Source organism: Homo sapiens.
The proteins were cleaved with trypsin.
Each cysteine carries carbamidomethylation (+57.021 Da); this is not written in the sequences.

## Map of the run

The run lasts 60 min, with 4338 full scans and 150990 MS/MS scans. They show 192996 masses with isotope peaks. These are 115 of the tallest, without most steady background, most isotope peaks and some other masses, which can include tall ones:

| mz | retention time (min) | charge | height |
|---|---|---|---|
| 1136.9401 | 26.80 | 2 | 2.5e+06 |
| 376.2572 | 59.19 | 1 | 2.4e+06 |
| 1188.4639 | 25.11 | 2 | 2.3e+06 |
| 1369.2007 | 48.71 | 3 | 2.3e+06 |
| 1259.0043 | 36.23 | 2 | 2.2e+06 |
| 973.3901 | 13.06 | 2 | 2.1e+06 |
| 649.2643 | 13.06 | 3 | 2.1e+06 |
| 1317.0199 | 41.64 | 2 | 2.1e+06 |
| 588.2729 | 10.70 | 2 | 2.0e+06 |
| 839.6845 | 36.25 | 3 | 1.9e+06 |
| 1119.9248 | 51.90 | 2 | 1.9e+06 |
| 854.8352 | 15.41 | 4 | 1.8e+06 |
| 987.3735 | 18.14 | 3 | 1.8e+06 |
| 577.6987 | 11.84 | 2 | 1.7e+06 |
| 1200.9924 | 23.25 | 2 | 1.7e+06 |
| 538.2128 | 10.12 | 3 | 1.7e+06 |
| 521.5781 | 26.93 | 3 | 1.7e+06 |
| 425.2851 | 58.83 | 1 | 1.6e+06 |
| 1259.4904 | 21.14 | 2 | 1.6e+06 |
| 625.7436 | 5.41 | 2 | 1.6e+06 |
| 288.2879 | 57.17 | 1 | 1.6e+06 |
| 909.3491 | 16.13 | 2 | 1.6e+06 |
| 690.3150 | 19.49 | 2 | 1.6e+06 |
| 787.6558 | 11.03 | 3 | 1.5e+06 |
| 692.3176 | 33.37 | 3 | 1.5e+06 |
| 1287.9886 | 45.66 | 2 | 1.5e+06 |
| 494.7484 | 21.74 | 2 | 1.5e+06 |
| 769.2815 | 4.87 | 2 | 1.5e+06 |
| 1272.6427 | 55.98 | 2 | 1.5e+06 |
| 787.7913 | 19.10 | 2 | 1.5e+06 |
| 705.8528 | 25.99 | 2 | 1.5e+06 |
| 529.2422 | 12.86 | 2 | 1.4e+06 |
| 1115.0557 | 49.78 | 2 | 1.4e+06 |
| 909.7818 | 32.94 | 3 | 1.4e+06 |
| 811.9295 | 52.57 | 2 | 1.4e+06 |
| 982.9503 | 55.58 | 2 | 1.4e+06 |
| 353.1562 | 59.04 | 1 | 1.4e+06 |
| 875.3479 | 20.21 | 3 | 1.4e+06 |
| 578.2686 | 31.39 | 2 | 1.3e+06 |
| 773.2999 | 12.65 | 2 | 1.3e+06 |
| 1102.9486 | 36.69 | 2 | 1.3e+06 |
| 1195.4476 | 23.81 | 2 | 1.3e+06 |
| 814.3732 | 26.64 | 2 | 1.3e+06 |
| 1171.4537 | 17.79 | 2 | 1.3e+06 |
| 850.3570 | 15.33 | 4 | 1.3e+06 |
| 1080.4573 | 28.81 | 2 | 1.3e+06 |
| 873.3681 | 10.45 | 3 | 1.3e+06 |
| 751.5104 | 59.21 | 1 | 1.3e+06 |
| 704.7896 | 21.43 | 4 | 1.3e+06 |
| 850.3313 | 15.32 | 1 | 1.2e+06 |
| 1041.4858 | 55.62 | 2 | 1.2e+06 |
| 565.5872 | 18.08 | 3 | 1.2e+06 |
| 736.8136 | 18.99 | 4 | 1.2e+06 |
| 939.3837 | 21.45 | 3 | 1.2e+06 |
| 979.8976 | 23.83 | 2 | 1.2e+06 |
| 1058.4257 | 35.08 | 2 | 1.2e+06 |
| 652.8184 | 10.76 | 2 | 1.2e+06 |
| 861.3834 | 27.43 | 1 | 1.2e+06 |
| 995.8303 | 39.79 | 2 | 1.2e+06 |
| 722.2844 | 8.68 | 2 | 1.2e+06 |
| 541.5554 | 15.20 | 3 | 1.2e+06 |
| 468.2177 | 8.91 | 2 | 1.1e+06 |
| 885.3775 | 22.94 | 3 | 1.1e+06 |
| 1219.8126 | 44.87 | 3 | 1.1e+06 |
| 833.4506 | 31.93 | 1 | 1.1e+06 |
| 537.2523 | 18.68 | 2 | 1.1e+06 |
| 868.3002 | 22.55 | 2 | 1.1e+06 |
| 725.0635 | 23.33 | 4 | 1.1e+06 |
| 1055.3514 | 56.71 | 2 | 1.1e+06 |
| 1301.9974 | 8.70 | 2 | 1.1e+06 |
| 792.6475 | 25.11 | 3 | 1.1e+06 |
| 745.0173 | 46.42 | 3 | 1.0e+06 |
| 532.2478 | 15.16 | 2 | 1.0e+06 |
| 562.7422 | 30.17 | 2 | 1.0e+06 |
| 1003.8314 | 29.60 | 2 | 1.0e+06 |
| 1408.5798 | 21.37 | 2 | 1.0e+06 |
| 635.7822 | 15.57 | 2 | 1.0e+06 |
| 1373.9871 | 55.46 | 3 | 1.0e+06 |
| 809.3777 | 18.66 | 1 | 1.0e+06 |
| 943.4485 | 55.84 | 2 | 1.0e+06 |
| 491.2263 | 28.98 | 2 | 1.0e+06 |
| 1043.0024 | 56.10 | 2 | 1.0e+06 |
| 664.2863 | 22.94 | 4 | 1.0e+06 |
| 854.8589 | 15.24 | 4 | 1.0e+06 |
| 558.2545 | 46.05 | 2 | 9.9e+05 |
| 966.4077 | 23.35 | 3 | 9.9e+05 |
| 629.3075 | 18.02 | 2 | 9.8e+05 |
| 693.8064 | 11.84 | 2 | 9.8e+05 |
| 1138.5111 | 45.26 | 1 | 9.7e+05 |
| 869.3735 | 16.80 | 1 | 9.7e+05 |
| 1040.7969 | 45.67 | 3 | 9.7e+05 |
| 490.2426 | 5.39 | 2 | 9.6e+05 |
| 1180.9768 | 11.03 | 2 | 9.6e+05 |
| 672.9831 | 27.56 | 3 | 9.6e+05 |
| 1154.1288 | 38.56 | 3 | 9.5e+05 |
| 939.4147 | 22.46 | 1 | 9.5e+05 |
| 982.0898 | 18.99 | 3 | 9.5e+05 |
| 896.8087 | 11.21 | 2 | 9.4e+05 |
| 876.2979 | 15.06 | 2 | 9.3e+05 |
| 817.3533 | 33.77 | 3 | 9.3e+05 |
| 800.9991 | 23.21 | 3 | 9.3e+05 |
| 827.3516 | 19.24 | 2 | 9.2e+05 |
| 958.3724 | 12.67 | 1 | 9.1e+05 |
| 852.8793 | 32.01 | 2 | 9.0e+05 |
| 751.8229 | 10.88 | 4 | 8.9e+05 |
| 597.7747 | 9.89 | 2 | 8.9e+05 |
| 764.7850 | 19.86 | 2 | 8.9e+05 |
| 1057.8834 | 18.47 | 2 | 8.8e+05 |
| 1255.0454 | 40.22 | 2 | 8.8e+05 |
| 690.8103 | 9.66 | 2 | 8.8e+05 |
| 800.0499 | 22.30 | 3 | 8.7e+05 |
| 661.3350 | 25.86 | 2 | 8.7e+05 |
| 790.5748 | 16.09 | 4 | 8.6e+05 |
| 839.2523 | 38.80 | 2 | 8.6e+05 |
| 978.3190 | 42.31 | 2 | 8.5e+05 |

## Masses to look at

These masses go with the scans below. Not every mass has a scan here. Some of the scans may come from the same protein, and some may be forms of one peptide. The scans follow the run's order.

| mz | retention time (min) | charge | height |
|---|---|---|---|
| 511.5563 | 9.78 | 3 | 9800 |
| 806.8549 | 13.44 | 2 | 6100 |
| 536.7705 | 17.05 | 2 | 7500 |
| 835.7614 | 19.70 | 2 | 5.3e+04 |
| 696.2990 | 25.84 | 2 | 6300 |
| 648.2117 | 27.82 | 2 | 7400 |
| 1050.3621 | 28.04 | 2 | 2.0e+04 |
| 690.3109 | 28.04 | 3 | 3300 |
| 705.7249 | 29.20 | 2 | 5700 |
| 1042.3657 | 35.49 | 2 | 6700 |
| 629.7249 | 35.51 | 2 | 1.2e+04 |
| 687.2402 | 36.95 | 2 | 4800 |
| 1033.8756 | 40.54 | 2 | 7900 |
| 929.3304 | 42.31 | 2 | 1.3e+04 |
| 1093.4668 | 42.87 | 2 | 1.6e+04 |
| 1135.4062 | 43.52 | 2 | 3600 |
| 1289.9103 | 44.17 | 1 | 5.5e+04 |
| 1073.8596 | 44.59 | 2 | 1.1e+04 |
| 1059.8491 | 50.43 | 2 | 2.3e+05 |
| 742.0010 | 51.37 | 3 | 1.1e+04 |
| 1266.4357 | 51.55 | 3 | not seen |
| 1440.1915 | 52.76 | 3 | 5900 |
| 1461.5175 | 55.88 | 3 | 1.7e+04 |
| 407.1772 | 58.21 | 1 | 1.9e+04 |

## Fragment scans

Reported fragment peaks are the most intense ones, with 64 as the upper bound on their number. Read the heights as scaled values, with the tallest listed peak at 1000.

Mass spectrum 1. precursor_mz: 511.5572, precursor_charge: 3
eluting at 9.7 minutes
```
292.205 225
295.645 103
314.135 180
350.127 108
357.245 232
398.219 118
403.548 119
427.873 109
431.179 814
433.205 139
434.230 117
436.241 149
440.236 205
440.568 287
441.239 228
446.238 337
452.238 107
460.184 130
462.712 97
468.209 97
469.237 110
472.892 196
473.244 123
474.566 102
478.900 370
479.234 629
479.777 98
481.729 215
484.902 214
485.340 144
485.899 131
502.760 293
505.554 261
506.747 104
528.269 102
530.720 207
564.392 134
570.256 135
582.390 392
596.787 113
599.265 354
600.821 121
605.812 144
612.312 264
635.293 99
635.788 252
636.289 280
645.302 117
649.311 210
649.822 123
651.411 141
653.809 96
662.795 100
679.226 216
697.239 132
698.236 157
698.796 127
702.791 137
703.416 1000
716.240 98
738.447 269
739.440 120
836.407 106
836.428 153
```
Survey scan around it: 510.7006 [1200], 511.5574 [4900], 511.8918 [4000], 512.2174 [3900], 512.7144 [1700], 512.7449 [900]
Top candidate: HSHS[+79.9663]PASS[+79.9663]PKPLK [likely]; HS[+79.9663]HSPASS[+79.9663]PKPLK [unlikely]
The doubt is over which residue is modified.
Protein: Junctophilin-1 (JPH1, Q9HDC5)
Identified fragments (top candidate): 357.245 [y3], 431.179 [b4-H3PO4], 478.900 [precursor-H3PO4+++], 479.234 [precursor-H3PO4+++ iso1], 485.340 [y4], 502.760 [y9++], 505.554 [precursor-H2O+++], 582.390 [y5], 599.265 [b6-H3PO4], 649.311 [y12-H3PO4++], 651.411 [y6-H3PO4], 679.226 [b6-H2O], 697.239 [b6], 738.447 [y7-H3PO4], 836.428 [y7]

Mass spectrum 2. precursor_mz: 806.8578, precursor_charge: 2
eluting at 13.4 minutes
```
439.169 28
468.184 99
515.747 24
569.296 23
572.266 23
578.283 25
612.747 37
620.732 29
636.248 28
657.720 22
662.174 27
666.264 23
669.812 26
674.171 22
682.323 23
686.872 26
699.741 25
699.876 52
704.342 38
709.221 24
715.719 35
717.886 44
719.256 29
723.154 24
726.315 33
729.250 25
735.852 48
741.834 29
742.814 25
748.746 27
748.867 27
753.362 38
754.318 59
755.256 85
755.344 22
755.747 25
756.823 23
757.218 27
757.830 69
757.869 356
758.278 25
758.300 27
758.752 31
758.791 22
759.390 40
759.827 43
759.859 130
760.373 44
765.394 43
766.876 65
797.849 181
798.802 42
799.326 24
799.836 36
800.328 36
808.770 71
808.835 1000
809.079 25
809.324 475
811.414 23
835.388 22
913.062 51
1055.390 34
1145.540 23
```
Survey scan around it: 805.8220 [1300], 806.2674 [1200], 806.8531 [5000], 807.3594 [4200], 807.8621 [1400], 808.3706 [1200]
Top candidate: KGT[+79.9663]TPPRSPEAS[+79.9663]PK [unlikely]; KGT[+79.9663]TPPRS[+79.9663]PEASPK [unlikely]; KGTT[+79.9663]PPRSPEAS[+79.9663]PK [unlikely]; KGTT[+79.9663]PPRS[+79.9663]PEASPK [unlikely]
The doubt is over which residue is modified.
Protein: Junctophilin-1 (JPH1, Q9HDC5), if the peptide is right
Identified fragments (top candidate): 468.184 [b4], 515.747 [y9-H2O++], 742.814 [y13++], 757.869 [precursor-H3PO4++], 797.849 [precursor-H2O++], 1145.540 [y10]

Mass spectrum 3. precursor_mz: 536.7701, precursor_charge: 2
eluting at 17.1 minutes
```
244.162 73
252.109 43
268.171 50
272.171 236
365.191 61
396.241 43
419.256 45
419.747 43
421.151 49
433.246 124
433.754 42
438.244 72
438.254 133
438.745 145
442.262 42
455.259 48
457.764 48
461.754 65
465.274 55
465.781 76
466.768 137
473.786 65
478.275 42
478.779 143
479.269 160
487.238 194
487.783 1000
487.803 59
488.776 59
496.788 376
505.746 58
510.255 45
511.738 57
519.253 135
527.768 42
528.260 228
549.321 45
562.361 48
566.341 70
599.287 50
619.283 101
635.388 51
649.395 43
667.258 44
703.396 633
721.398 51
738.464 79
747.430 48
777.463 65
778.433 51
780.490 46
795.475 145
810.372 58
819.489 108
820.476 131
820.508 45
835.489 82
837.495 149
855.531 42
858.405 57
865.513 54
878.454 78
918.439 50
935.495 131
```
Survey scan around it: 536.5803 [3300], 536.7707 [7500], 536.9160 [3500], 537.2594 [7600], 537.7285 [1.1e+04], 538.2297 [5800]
Top candidate: VPEKPPT[+79.9663]PK [confident]
Protein: Junctophilin-1 (JPH1, Q9HDC5)
Identified fragments: 244.162 [y2], 365.191 [y6-H2O++], 438.254 [y8-H3PO4++], 487.238 [y8++], 487.783 [precursor-H3PO4++], 527.768 [precursor-H2O++], 528.260 [precursor-NH3++], 619.283 [y5], 649.395 [y6-H3PO4], 778.433 [y7-H3PO4], 858.405 [y7-H2O]

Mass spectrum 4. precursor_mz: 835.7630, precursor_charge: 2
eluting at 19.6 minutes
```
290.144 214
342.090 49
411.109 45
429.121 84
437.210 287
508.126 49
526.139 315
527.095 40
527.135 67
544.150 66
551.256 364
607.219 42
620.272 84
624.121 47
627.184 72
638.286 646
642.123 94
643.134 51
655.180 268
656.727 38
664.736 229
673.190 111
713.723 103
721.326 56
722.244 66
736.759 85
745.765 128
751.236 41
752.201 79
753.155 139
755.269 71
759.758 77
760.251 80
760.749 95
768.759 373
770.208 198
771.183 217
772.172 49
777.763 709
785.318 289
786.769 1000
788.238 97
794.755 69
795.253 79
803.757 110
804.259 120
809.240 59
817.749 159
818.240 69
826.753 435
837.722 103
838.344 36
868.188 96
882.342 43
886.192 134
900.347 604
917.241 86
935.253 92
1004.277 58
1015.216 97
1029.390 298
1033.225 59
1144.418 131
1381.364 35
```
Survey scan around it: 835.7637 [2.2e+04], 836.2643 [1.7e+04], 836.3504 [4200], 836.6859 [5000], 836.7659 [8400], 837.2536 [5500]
Top candidate: EDDS[+79.9663]DEDM[+15.9949]SNFDR [confident]
Protein: Prostaglandin E synthase 3 (PTGES3, Q15185)
Identified fragments: 290.144 [y2], 342.090 [b3-H2O], 429.121 [b4-H3PO4], 437.210 [y3], 527.095 [b4], 544.150 [b5-H3PO4], 551.256 [y4], 607.219 [y10-H3PO4++], 620.272 [y5-H2O], 624.121 [b5-H2O], 638.286 [y5], 642.123 [b5], 664.736 [y11-H3PO4++], 673.190 [b6-H3PO4], 713.723 [y11++], 721.326 [y6-CH4SO], 722.244 [y12-H3PO4++], 753.155 [b6-H2O], 785.318 [y6], 786.769 [precursor-H3PO4++], 803.757 [precursor-CH4SO++], 804.259 [precursor-CH4SO++ iso1], 826.753 [precursor-H2O++], 868.188 [b7-H2O], 882.342 [y7-H2O], 886.192 [b7], 900.347 [y7], 935.253 [b8-H3PO4], 1015.216 [b8-H2O], 1029.390 [y8], 1033.225 [b8], 1144.418 [y9], 1381.364 [b11]

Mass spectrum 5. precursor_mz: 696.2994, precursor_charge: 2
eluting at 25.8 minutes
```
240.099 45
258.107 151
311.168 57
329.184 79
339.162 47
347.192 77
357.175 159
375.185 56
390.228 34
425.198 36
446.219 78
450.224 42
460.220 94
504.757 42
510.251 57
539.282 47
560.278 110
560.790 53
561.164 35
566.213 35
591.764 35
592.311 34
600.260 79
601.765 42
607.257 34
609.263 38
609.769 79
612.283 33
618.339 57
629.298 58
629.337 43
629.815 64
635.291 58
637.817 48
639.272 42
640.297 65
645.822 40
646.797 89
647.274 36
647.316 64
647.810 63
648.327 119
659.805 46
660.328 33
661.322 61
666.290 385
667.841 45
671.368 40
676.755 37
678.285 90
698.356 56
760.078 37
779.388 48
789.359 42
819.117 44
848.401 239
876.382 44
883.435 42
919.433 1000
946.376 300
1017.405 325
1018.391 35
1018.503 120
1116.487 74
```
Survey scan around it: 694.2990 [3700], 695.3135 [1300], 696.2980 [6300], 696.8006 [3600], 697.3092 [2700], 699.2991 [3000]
Top candidate: SSTVAS[+79.9663]LDTDSTK [confident]
Protein: Integrin beta-1-binding protein 1 (ITGB1BP1, O14713)
Identified fragments: 258.107 [b3-H2O], 347.192 [a4], 357.175 [b4-H2O], 375.185 [b4], 446.219 [b5], 450.224 [y4], 460.220 [y9-H3PO4++], 560.278 [y11-H3PO4++], 600.260 [y11-H2O++], 609.263 [y11++], 647.316 [precursor-H3PO4++], 666.290 [y6], 779.388 [y7], 848.401 [y8-H3PO4], 919.433 [y9-H3PO4], 946.376 [y8], 1017.405 [y9], 1018.503 [y10-H3PO4], 1116.487 [y10]

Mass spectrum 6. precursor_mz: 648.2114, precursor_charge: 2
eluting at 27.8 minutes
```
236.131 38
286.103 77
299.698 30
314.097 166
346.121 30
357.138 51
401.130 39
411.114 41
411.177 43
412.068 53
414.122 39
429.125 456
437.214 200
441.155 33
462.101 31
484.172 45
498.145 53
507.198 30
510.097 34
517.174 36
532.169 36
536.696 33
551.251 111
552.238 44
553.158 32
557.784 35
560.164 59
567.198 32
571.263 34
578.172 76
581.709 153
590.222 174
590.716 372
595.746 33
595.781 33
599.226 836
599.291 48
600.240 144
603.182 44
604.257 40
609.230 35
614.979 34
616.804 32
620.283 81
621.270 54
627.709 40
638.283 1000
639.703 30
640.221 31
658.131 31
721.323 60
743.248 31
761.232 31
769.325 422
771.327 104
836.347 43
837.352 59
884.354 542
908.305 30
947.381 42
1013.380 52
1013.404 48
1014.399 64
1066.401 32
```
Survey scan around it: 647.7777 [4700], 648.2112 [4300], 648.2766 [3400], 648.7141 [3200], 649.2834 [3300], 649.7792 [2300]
Compared with scan 4, this peptide measures about 375.10 Da lighter. Shared peaks include scan 4's y3, y4 and y5. Moved by the same mass: scan 4's b8 to 658.131 (b5 here), y9 to 769.325 (y6 here).
Top candidate: S[+79.9663]DEDMSNFDR [confident]
Protein: Prostaglandin E synthase 3 (PTGES3, Q15185)
Identified fragments: 314.097 [b3-H3PO4], 412.068 [b3], 429.125 [b4-H3PO4], 437.214 [y3], 507.198 [y8++], 551.251 [y4], 560.164 [b5-H3PO4], 599.226 [precursor-H3PO4++], 620.283 [y5-H2O], 621.270 [y5-NH3], 638.283 [y5], 639.703 [precursor-NH3++], 658.131 [b5], 761.232 [b7-H3PO4], 769.325 [y6], 884.354 [y7], 908.305 [b8-H3PO4], 1013.404 [y8]

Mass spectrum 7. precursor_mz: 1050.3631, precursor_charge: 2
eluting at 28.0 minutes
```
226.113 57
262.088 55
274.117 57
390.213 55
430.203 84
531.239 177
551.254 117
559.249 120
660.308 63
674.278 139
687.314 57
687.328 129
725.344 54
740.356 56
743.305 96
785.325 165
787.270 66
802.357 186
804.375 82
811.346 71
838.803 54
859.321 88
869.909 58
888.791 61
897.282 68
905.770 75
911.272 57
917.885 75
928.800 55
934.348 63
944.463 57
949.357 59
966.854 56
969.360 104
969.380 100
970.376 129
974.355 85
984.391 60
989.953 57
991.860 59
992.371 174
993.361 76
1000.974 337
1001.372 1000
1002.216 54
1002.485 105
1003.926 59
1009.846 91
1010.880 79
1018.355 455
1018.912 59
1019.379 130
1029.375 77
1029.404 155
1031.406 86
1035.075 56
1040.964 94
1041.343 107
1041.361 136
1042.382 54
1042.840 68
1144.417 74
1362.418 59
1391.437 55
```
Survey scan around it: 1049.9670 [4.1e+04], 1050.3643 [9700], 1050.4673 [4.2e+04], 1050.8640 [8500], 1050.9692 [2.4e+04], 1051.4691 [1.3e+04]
Compared with scan 4, the neutral mass is about 429.20 Da heavier. Shared peaks include scan 4's y4, y6, y8 and y9.
Top candidate: KDWEDDS[+79.9663]DEDM[+15.9949]SNFDR [confident]
Protein: Prostaglandin E synthase 3 (PTGES3, Q15185)
Identified fragments: 430.203 [b3], 551.254 [y4], 559.249 [b4], 674.278 [b5], 785.325 [y6], 897.282 [b14-NH3++], 928.800 [y14++], 1001.372 [precursor-H3PO4++], 1018.355 [precursor-CH4SO++], 1029.404 [y8], 1041.361 [precursor-H2O++], 1144.417 [y9]

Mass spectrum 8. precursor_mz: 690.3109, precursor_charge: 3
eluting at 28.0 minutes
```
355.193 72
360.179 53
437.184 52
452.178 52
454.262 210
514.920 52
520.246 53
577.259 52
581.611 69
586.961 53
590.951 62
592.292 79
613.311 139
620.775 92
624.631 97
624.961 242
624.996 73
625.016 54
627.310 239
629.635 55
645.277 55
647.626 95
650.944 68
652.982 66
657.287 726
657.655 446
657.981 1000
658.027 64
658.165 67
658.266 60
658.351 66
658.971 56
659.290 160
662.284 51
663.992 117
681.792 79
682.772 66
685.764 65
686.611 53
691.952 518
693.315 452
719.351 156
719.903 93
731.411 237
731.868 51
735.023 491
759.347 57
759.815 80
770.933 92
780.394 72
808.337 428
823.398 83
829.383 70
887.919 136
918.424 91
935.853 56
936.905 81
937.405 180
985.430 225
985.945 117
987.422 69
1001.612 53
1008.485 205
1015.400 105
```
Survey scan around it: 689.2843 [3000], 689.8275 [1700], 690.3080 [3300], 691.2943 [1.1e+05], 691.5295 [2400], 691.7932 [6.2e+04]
Top candidate: VPEKPPT[+79.9663]PKES[+79.9663]PHFYR [confident]
Protein: Junctophilin-1 (JPH1, Q9HDC5)
Identified fragments: 360.179 [y5++], 454.262 [b4], 592.292 [b10++], 620.775 [y9++], 657.287 [y15+++], 657.655 [precursor-H3PO4+++], 719.351 [y5], 731.411 [b7-H3PO4], 759.347 [y12-H3PO4++], 759.815 [y11++], 808.337 [y12++], 823.398 [y13-H3PO4++], 829.383 [b7], 887.919 [y14-H3PO4++], 936.905 [y14++], 937.405 [y14++ iso1], 985.430 [y15++], 1015.400 [y7]

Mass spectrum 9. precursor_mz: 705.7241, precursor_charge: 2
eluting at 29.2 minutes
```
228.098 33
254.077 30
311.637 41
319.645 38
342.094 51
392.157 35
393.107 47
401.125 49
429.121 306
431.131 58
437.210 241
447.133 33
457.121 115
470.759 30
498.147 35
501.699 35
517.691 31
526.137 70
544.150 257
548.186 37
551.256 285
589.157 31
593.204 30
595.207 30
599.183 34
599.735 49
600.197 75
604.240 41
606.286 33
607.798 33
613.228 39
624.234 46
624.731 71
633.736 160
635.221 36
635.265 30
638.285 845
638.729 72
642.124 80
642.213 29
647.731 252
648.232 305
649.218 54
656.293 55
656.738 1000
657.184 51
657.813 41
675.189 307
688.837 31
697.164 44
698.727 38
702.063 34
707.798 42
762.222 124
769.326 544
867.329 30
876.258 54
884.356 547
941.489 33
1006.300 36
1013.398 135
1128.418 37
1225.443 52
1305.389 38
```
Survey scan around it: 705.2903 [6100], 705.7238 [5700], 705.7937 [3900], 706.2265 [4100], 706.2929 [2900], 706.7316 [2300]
Relative to scan 6, the neutral mass is about 115.03 Da heavier. The peaks in common include scan 6's y3, y4, y5, y6, y7 and y8.
Top candidate: DS[+79.9663]DEDMSNFDR [confident]
Protein: Prostaglandin E synthase 3 (PTGES3, Q15185)
Identified fragments: 319.645 [y5++], 429.121 [b4-H3PO4], 437.210 [y3], 544.150 [b5-H3PO4], 551.256 [y4], 638.285 [y5], 642.124 [b5], 656.738 [precursor-H3PO4++], 675.189 [b6-H3PO4], 762.222 [b7-H3PO4], 769.326 [y6], 867.329 [y7-NH3], 876.258 [b8-H3PO4], 884.356 [y7], 1013.398 [y8], 1128.418 [y9]

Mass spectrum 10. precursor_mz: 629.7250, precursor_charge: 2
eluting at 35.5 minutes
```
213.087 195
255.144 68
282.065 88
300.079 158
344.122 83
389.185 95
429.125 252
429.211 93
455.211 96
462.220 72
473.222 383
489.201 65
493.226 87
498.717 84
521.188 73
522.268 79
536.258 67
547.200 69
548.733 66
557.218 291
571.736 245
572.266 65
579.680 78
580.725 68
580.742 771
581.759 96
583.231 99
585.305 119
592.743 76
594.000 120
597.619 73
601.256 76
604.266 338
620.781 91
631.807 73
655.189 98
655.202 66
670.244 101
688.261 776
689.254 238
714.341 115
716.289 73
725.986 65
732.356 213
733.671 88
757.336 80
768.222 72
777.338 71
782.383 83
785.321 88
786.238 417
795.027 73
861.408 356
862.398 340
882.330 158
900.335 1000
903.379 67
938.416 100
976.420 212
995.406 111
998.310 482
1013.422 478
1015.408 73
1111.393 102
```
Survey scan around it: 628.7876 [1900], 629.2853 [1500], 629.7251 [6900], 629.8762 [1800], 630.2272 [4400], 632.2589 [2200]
Top candidate: S[+79.9663]DDEKMPDLE [confident]
Protein: Prostaglandin E synthase 3 (PTGES3, Q15185)
Identified fragments: 213.087 [int(PD)], 300.079 [b3-H3PO4], 389.185 [int(EKM)], 429.125 [b4-H3PO4], 455.211 [y4-H2O], 473.222 [y4], 547.200 [b9-H2O++], 557.218 [b5-H3PO4], 580.742 [precursor-H3PO4++], 604.266 [y5], 655.202 [b5], 688.261 [b6-H3PO4], 714.341 [y6-H2O], 732.356 [y6], 768.222 [b6-H2O], 785.321 [b7-H3PO4], 786.238 [b6], 861.408 [y7], 900.335 [b8-H3PO4], 976.420 [y8], 998.310 [b8], 1013.422 [b9-H3PO4], 1111.393 [b9]

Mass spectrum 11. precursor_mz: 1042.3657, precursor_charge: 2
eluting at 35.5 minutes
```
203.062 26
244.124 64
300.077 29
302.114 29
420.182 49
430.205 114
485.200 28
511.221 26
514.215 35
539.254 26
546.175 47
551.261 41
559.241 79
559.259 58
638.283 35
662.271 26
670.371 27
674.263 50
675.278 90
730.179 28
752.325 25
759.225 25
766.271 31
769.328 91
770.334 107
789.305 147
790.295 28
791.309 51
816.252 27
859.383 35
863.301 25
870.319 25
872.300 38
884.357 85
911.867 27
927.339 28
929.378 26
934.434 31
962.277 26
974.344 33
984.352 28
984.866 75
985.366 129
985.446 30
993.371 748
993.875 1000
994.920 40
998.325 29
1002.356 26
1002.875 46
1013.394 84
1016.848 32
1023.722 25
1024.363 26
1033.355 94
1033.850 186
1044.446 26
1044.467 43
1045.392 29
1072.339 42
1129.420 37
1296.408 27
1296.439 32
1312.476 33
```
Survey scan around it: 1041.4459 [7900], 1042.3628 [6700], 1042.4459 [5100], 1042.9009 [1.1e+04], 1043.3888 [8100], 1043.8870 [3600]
Against scan 7, this peptide measures about 15.99 Da lighter. Recurring here: scan 7's b3, b4 and y4. Shifted by that mass: that scan's y6 to 769.328, y8 to 1013.394.
Top candidate: KDWEDDS[+79.9663]DEDMSNFDR [confident]
Protein: Prostaglandin E synthase 3 (PTGES3, Q15185)
Identified fragments: 420.182 [y3-NH3], 430.205 [b3], 551.261 [y4], 559.259 [b4], 638.283 [y5], 769.328 [y6], 789.305 [b6], 884.357 [y7], 993.371 [precursor-H3PO4++], 993.875 [precursor-H3PO4++ iso1], 1013.394 [y8], 1033.355 [precursor-H2O++], 1033.850 [precursor-NH3++], 1312.476 [y11-H3PO4]

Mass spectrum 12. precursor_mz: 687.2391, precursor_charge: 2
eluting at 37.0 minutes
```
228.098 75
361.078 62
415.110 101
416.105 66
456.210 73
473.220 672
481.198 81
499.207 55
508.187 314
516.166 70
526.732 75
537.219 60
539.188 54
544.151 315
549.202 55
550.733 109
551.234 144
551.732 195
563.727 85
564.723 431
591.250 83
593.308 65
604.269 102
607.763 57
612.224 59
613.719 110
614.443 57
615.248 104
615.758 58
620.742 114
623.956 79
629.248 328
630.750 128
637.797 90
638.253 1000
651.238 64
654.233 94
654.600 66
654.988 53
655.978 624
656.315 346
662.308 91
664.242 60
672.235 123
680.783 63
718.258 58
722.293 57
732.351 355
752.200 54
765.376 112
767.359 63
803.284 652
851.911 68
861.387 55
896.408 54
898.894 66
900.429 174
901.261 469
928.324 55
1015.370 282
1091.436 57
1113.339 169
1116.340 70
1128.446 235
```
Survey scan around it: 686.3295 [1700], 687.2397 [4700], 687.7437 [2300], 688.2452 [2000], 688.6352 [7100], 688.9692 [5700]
Compared with scan 10, the neutral mass is about 115.03 Da heavier. Recurring here: that scan's y4, y5 and y6. Shifted by that mass: scan 10's b6 to 901.261 (b7 here), b8 to 1113.339 (b9 here), y8 to 1091.436 (y9 here).
Top candidate: DS[+79.9663]DDEKMPDLE [confident]
Protein: Prostaglandin E synthase 3 (PTGES3, Q15185)
Identified fragments: 415.110 [b4-H3PO4], 473.220 [y4], 508.187 [b9-H3PO4++], 537.219 [y9-H2O++], 544.151 [b5-H3PO4], 564.723 [b10-H3PO4++], 604.269 [y5], 613.719 [b10++], 638.253 [precursor-H3PO4++], 672.235 [b6-H3PO4], 732.351 [y6], 752.200 [b6-H2O], 803.284 [b7-H3PO4], 861.387 [y7], 901.261 [b7], 1015.370 [b9-H3PO4], 1091.436 [y9], 1113.339 [b9], 1128.446 [b10-H3PO4]

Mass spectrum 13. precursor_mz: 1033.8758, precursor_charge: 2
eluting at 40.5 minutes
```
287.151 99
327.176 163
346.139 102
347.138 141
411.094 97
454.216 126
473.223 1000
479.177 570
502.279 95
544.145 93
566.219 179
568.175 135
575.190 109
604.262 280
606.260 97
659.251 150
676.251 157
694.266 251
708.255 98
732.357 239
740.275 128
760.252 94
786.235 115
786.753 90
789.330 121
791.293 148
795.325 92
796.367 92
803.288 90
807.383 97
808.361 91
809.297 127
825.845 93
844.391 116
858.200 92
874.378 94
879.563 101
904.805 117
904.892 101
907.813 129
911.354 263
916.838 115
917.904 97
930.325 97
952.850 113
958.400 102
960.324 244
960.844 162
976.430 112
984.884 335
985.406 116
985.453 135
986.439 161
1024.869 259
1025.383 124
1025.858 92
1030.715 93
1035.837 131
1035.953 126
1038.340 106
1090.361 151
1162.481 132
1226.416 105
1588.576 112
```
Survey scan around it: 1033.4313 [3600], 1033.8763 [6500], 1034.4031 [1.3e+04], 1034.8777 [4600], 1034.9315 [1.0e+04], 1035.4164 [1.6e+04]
Against scan 12, the neutral mass is about 693.27 Da heavier. Recurring here: scan 12's y4, y5 and y6.
Top candidate: FSEDSQDS[+79.9663]DDEKMPDLE [confident]
Protein: a variant or close relative of Prostaglandin E synthase 3 (PTGES3, Q15185)
Identified fragments: 346.139 [b3-H2O], 411.094 [int(QDS[+79.9663])], 473.223 [y4], 479.177 [b4], 566.219 [b5], 604.262 [y5], 676.251 [b6-H2O], 694.266 [b6], 732.357 [y6], 791.293 [b7-H2O], 809.297 [b7], 907.813 [y15-H2O++], 911.354 [b16-H3PO4++], 916.838 [y15++], 960.324 [y16++], 976.430 [y8], 984.884 [precursor-H3PO4++], 1024.869 [precursor-H2O++], 1588.576 [y13]

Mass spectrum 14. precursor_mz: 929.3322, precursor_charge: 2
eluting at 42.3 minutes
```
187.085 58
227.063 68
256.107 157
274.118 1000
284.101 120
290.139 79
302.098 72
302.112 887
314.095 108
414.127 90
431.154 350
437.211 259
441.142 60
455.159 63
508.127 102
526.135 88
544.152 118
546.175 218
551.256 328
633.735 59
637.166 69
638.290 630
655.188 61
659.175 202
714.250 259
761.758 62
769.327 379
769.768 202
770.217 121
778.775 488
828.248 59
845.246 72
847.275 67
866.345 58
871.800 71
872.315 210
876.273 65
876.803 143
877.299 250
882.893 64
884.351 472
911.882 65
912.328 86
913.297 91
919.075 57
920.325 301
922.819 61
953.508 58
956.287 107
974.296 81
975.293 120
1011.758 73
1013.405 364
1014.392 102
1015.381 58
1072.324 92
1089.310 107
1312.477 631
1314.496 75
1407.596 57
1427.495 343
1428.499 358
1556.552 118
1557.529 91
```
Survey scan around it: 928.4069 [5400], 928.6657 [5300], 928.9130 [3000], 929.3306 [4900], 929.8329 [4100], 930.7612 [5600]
Relative to scan 11, this peptide measures about 226.07 Da lighter. The peaks in common include that scan's y4, y5, y6, y7 and y8.
Top candidate: DWEDDS[-18.0106]DEDMSNFDR [likely]; DWEDD[-18.0106]SDEDMSNFDR [unlikely]; DWEDDSD[-18.0106]EDMSNFDR [unlikely]
The doubt is over which residue is modified.
Protein: Prostaglandin E synthase 3 (PTGES3, Q15185)
Identified fragments (top candidate): 274.118 [a2], 284.101 [b2-H2O], 302.112 [b2], 314.095 [int(S[-18.0106]DE)], 431.154 [b3], 437.211 [y3], 546.175 [b4], 551.256 [y4], 638.290 [y5], 714.250 [y12++], 769.327 [y6], 769.768 [y13-H2O++], 778.775 [y13++], 845.246 [b7], 866.345 [y7-H2O], 871.800 [y14++], 884.351 [y7], 920.325 [precursor-H2O++], 956.287 [b8-H2O], 974.296 [b8], 1013.405 [y8], 1089.310 [b9], 1312.477 [y11], 1427.495 [y12], 1428.499 [y12 iso1], 1556.552 [y13]

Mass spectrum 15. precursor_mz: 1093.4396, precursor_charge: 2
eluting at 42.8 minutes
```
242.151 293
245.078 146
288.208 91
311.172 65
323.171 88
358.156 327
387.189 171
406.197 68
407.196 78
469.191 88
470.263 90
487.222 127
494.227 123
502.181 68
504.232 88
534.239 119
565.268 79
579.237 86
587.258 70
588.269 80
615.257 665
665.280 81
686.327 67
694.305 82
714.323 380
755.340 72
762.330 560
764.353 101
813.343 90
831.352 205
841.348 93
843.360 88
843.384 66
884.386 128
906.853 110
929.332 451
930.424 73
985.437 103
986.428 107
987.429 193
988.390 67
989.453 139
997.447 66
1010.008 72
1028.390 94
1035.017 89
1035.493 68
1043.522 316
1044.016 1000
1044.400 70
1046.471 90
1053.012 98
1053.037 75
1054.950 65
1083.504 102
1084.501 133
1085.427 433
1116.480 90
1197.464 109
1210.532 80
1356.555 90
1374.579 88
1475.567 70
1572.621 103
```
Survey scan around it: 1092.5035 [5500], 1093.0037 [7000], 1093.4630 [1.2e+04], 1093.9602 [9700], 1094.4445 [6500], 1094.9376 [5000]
Top candidate: DEIQEVEEEGVS[+79.9663]PMEEEK [confident]
Protein: Uncharacterized protein C11orf96 (C11orf96, Q7Z7L8)
Identified fragments: 242.151 [int(IQ)], 245.078 [b2], 358.156 [b3], 387.189 [y3-H2O], 469.191 [b4-NH3], 470.263 [int(IQEV)], 494.227 [y9-H3PO4++], 534.239 [y4], 615.257 [b5], 665.280 [y5], 714.323 [b6], 762.330 [y6], 831.352 [y7-H3PO4], 843.384 [b7], 929.332 [y7], 930.424 [y8-H3PO4], 987.429 [y9-H3PO4], 1028.390 [y8], 1085.427 [y9], 1116.480 [y10-H3PO4], 1374.579 [y12-H3PO4]

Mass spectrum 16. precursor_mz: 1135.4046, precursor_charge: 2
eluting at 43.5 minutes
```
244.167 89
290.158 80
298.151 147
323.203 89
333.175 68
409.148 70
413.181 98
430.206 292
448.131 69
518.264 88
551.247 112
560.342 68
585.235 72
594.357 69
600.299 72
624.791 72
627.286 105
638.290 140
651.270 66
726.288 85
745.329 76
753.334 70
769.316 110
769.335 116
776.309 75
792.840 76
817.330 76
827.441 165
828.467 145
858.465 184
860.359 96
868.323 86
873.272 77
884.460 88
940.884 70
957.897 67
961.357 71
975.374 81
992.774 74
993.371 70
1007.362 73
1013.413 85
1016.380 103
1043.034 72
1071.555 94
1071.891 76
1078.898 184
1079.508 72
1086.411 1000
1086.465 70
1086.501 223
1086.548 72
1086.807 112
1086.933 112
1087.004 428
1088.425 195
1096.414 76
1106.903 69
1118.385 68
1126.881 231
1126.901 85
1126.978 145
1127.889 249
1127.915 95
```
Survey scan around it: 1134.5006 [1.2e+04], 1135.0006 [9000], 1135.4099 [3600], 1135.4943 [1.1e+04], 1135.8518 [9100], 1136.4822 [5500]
Compared with scan 11, the neutral mass is about 186.08 Da heavier. The peaks in common include scan 11's y4, y5, y6 and y8. Shifted by that mass: scan 11's b4 to 745.329 (b5 here), b6 to 975.374 (b7 here).
Top candidate: WKDWEDDS[+79.9663]DEDMSNFDR [confident]
Protein: Prostaglandin E synthase 3 (PTGES3, Q15185)
Identified fragments: 298.151 [b2-NH3], 413.181 [b3-NH3], 430.206 [b3], 551.247 [y4], 638.290 [y5], 745.329 [b5], 769.335 [y6], 860.359 [b6], 868.323 [b14-H3PO4++], 975.374 [b7], 993.371 [y16-H3PO4++], 1013.413 [y8], 1086.411 [precursor-H3PO4++], 1126.881 [precursor-NH3++]

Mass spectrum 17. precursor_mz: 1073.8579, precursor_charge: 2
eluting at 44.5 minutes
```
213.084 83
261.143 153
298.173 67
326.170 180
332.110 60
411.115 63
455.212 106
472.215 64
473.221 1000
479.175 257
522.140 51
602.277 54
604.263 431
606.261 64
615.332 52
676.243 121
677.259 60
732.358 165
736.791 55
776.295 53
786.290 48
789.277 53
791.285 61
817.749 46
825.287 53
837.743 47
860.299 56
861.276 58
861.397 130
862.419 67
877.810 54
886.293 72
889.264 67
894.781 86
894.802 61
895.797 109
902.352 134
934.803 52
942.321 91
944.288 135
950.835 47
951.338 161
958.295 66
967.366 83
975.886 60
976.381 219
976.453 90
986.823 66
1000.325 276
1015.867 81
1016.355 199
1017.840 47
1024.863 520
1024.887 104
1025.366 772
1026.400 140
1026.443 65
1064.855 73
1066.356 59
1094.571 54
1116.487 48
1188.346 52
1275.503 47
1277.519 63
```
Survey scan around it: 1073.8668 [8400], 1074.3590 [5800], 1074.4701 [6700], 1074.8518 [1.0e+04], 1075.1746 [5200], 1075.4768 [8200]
Relative to scan 13, the neutral mass is about 79.96 Da heavier. Recurring here: that scan's b4, y4, y5 and y6. Moved by the same mass: scan 13's b7 to 889.264.
Top candidate: FSEDS[+79.9663]QDS[+79.9663]DDEKMPDLE [confident]
Protein: a variant or close relative of Prostaglandin E synthase 3 (PTGES3, Q15185)
Identified fragments: 213.084 [int(PD)], 261.143 [y2], 326.170 [int(PDL)], 455.212 [y4-H2O], 473.221 [y4], 479.175 [b4], 604.263 [y5], 732.358 [y6], 791.285 [b7-H3PO4], 837.743 [b13++], 861.397 [y7], 889.264 [b7], 894.802 [b15-H3PO4++], 951.338 [b16-H3PO4++], 1000.325 [b16++], 1024.863 [precursor-H3PO4++], 1025.366 [precursor-H3PO4++ iso1], 1064.855 [precursor-H2O++], 1275.503 [y11-H3PO4]

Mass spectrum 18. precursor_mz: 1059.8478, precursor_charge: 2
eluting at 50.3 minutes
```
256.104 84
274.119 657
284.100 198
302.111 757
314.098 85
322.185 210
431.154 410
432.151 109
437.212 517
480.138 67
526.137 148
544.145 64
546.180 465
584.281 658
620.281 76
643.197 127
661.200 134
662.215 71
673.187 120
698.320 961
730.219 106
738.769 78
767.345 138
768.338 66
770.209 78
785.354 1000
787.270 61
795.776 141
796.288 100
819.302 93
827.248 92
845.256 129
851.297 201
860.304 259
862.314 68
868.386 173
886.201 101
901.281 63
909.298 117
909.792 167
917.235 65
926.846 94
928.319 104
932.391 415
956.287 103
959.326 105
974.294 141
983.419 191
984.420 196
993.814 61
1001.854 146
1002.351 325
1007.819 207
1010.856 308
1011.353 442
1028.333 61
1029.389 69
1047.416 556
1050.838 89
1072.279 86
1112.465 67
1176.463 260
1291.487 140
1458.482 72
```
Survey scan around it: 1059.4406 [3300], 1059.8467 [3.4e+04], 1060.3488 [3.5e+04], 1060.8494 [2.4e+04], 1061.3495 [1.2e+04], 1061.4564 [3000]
Top candidate: DWEDDS[+79.9663]DEDM[+15.9949]SNFDRF [confident]
Protein: Prostaglandin E synthase 3 (PTGES3, Q15185)
Identified fragments: 274.119 [a2], 284.100 [b2-H2O], 302.111 [b2], 322.185 [y2], 431.154 [b3], 437.212 [y3], 546.180 [b4], 584.281 [y4], 643.197 [b5-H2O], 661.200 [b5], 698.320 [y5], 730.219 [b6-H3PO4], 767.345 [y6-H2O], 768.338 [y6-NH3], 785.354 [y6], 787.270 [y12++], 795.776 [y13-H3PO4++], 845.256 [b7-H3PO4], 860.304 [y14-H3PO4++], 868.386 [y7-CH4SO], 909.298 [y14++], 909.792 [y14++ iso1], 928.319 [b15-H3PO4++], 932.391 [y7], 974.294 [b8-H3PO4], 983.419 [y8-CH4SO], 984.420 [y8-CH4SO iso1], 993.814 [y15-NH3++], 1010.856 [precursor-H3PO4++], 1011.353 [precursor-H3PO4++ iso1], 1029.389 [y8-H2O], 1047.416 [y8], 1050.838 [precursor-H2O++], 1072.279 [b8], 1112.465 [y9-CH4SO], 1176.463 [y9], 1291.487 [y10], 1458.482 [y11]

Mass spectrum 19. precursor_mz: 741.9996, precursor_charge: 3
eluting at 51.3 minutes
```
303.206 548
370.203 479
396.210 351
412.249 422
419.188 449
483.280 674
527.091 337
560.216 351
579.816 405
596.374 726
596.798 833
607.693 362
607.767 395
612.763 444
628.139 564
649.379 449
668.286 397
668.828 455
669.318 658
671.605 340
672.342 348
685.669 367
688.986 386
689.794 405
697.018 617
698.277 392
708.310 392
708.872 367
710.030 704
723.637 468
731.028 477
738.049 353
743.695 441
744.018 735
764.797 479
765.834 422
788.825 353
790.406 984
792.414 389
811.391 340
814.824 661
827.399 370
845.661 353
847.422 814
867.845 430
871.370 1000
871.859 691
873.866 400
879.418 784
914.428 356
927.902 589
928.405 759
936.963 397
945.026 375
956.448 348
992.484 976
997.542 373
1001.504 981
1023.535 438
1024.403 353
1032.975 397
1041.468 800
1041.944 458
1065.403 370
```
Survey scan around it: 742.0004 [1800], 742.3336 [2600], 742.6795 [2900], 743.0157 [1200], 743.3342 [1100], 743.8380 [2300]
Top candidate: unassigned

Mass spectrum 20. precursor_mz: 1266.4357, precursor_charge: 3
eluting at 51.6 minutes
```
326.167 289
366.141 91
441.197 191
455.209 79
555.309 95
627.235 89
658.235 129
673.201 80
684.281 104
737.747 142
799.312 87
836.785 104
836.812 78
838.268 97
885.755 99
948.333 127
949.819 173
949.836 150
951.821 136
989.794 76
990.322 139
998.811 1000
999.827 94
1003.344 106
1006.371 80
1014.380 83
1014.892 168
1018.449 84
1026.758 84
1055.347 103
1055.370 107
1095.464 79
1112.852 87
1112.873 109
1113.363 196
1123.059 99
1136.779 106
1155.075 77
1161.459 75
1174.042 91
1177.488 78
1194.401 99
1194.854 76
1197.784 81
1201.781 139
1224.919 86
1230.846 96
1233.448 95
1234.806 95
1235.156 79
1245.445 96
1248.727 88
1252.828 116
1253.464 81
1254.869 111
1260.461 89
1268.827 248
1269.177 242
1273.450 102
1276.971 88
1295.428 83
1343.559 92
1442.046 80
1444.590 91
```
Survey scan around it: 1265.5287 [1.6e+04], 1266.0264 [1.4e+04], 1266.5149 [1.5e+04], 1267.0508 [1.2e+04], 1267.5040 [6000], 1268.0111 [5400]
Top candidate: FSEMMNNM[+15.9949]GGDEDVDLPEVDGADDDS[+79.9663]QDS[+79.9663]DDEK [unlikely]; FSEM[+15.9949]MNNMGGDEDVDLPEVDGADDDS[+79.9663]QDS[+79.9663]DDEK [unlikely]; FSEMM[+15.9949]NNMGGDEDVDLPEVDGADDDS[+79.9663]QDS[+79.9663]DDEK [unlikely]
The doubt is over which residue is modified.
Protein: Prostaglandin E synthase 3 (PTGES3, Q15185), if the peptide is right
Identified fragments (top candidate): 326.167 [int(DLP)], 441.197 [int(PEVD)], 455.209 [int(DLPE)], 673.201 [y5], 836.785 [y15-H3PO4++], 885.755 [y15++], 949.819 [y17-H3PO4++], 989.794 [y17-H2O++], 998.811 [y17++], 1006.371 [y18-H3PO4++], 1055.347 [y18++], 1112.873 [y19++]

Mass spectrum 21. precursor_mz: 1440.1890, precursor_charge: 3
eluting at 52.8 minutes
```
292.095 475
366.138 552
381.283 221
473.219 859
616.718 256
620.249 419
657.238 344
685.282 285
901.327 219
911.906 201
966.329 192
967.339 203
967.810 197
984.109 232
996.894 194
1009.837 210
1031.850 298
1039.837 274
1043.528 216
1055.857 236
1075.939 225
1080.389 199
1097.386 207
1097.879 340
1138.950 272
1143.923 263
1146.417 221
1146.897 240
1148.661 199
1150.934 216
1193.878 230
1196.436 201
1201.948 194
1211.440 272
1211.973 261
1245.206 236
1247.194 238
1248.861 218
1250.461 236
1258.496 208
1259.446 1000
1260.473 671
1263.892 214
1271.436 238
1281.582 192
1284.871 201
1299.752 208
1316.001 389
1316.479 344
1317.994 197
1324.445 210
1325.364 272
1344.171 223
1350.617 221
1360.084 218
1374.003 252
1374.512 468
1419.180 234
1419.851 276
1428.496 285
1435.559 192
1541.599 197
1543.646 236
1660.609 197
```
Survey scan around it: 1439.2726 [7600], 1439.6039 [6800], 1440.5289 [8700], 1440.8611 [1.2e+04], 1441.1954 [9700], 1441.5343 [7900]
Top candidate: FSEMMNNM[+15.9949]GGDEDVDLPEVDGADDDSQDS[+79.9663]DDEKM[+15.9949]PDLE [unlikely]; FSEMM[+15.9949]NNMGGDEDVDLPEVDGADDDS[+79.9663]QDSDDEKM[+15.9949]PDLE [unlikely]; FSEM[+15.9949]MNNMGGDEDVDLPEVDGADDDS[+79.9663]QDSDDEKM[+15.9949]PDLE [unlikely]; FSEMMNNM[+15.9949]GGDEDVDLPEVDGADDDS[+79.9663]QDSDDEKM[+15.9949]PDLE [unlikely]
The doubt is over which residue is modified.
Protein: Prostaglandin E synthase 3 (PTGES3, Q15185), if the peptide is right
Identified fragments (top candidate): 473.219 [y4], 620.249 [y5], 966.329 [y16-H2O++], 1097.386 [b10-H2O], 1146.417 [y20++], 1250.461 [y22-H2O++], 1259.446 [y22++], 1316.001 [y23++]

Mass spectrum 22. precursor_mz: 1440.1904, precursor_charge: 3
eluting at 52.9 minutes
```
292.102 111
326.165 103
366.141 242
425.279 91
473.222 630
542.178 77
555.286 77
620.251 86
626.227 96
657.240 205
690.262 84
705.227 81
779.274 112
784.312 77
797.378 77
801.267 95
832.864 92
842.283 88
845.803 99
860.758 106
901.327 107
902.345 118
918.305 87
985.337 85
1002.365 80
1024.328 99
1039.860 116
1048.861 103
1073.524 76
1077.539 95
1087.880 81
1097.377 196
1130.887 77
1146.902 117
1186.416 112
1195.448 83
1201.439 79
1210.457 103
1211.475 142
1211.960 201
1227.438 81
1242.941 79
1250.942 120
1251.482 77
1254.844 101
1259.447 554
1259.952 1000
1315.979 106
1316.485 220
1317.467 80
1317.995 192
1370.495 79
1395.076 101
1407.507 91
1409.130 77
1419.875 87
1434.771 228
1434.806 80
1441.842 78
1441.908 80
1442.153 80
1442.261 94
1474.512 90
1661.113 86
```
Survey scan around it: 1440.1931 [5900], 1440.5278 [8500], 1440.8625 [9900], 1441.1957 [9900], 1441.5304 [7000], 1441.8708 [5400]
Top candidate: FSEMMNNM[+15.9949]GGDEDVDLPEVDGADDDSQDS[+79.9663]DDEKM[+15.9949]PDLE [possible]; FSEMMNNM[+15.9949]GGDEDVDLPEVDGADDDS[+79.9663]QDSDDEKM[+15.9949]PDLE [unlikely]
The doubt is over which residue is modified.
Protein: Prostaglandin E synthase 3 (PTGES3, Q15185), if the peptide is right
Identified fragments (top candidate): 473.222 [y4], 620.251 [y5], 626.227 [b5], 1087.880 [y19-H2O++], 1097.377 [b10-H2O], 1210.457 [y22-H3PO4++], 1227.438 [y22-CH4SO++], 1250.942 [y22-NH3++], 1259.447 [y22++], 1259.952 [y22++ iso1], 1315.979 [y23++], 1316.485 [y23++ iso1], 1407.507 [precursor-H3PO4+++], 1474.512 [b13]

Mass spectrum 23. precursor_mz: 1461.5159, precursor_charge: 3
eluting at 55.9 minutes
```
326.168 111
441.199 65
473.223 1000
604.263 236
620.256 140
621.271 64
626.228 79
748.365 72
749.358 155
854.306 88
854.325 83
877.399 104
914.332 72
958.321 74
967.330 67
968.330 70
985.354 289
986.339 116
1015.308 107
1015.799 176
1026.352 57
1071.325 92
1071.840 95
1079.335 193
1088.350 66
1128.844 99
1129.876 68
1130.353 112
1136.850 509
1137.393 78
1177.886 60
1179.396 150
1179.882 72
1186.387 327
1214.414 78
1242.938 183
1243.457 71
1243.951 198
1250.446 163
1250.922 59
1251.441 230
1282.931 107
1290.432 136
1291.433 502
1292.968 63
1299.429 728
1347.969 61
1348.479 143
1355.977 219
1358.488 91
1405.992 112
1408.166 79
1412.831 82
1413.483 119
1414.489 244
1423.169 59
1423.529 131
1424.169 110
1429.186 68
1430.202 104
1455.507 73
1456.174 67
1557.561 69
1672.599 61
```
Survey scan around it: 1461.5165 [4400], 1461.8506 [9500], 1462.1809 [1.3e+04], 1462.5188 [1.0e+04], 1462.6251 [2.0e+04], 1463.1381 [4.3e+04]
Top candidate: FSEMMNNMGGDEDVDLPEVDGADDDS[+79.9663]QDS[+79.9663]DDEKM[+15.9949]PDLE [probable]
Protein: Prostaglandin E synthase 3 (PTGES3, Q15185)
Identified fragments: 326.168 [int(DLP)], 441.199 [int(PEVD)], 473.223 [y4], 620.256 [y5], 626.228 [b5], 748.365 [y6], 854.325 [b7], 877.399 [y7], 967.330 [b8-H2O], 968.330 [b8-NH3], 985.354 [b8], 1015.308 [y16++], 1079.335 [y18++], 1136.850 [y19++], 1137.393 [y20-H3PO4++], 1177.886 [y20-NH3++], 1186.387 [y20++], 1214.414 [b11], 1250.446 [y22-H3PO4++], 1250.922 [y21++], 1290.432 [y22-H2O++], 1299.429 [y22++], 1355.977 [y23++], 1413.483 [y24++], 1455.507 [precursor-H2O+++], 1557.561 [b14], 1672.599 [b15]

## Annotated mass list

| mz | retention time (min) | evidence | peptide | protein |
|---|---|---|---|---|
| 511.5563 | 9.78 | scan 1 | HSHS[+79.9663]PASS[+79.9663]PKPLK (site uncertain) | JPH1 |
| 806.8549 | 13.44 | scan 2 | KGT[+79.9663]TPPRSPEAS[+79.9663]PK (only a guess) | JPH1, if the peptide is right |
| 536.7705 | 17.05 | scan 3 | VPEKPPT[+79.9663]PK | JPH1 |
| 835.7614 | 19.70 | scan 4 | EDDS[+79.9663]DEDM[+15.9949]SNFDR | PTGES3 |
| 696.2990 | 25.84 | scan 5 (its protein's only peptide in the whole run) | SSTVAS[+79.9663]LDTDSTK | ITGB1BP1 (rests on one peptide) |
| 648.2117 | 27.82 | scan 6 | S[+79.9663]DEDMSNFDR | PTGES3 |
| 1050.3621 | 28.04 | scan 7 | KDWEDDS[+79.9663]DEDM[+15.9949]SNFDR | PTGES3 |
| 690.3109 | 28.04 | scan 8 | VPEKPPT[+79.9663]PKES[+79.9663]PHFYR | JPH1 |
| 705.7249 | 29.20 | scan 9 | DS[+79.9663]DEDMSNFDR | PTGES3 |
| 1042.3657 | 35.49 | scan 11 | KDWEDDS[+79.9663]DEDMSNFDR | PTGES3 |
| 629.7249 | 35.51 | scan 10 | S[+79.9663]DDEKMPDLE | PTGES3 |
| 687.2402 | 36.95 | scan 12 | DS[+79.9663]DDEKMPDLE | PTGES3 |
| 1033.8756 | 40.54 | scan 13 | FSEDSQDS[+79.9663]DDEKMPDLE | a variant or close relative of PTGES3 |
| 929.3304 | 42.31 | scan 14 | DWEDDS[-18.0106]DEDMSNFDR (site uncertain) | PTGES3 |
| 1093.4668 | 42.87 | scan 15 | DEIQEVEEEGVS[+79.9663]PMEEEK | C11orf96 |
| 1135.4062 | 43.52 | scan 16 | WKDWEDDS[+79.9663]DEDMSNFDR | PTGES3 |
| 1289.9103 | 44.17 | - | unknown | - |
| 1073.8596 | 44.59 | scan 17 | FSEDS[+79.9663]QDS[+79.9663]DDEKMPDLE | a variant or close relative of PTGES3 |
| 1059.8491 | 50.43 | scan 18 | DWEDDS[+79.9663]DEDM[+15.9949]SNFDRF | PTGES3 |
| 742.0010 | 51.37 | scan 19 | unknown | - |
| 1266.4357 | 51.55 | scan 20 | FSEMMNNM[+15.9949]GGDEDVDLPEVDGADDDS[+79.9663]QDS[+79.9663]DDEK (only a guess) | PTGES3, if the peptide is right |
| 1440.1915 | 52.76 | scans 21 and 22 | FSEMMNNM[+15.9949]GGDEDVDLPEVDGADDDSQDS[+79.9663]DDEKM[+15.9949]PDLE (only a guess) | PTGES3, if the peptide is right |
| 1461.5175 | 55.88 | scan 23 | FSEMMNNMGGDEDVDLPEVDGADDDS[+79.9663]QDS[+79.9663]DDEKM[+15.9949]PDLE | PTGES3 |
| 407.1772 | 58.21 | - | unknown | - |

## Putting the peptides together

- Scans 1, 3 and 8: 3 peptides of Junctophilin-1 (JPH1, Q9HDC5). These scans cover residues 442-457 and 472-484 of its 661 residues. Scan 2 may belong here too.
- Scans 4, 6, 7, 9, 10, 11, 12, 13, 14, 16, 17, 18 and 23: 11 peptides of Prostaglandin E synthase 3 (PTGES3, Q15185) or of its close relatives. Scans 20, 21 and 22 may belong here too.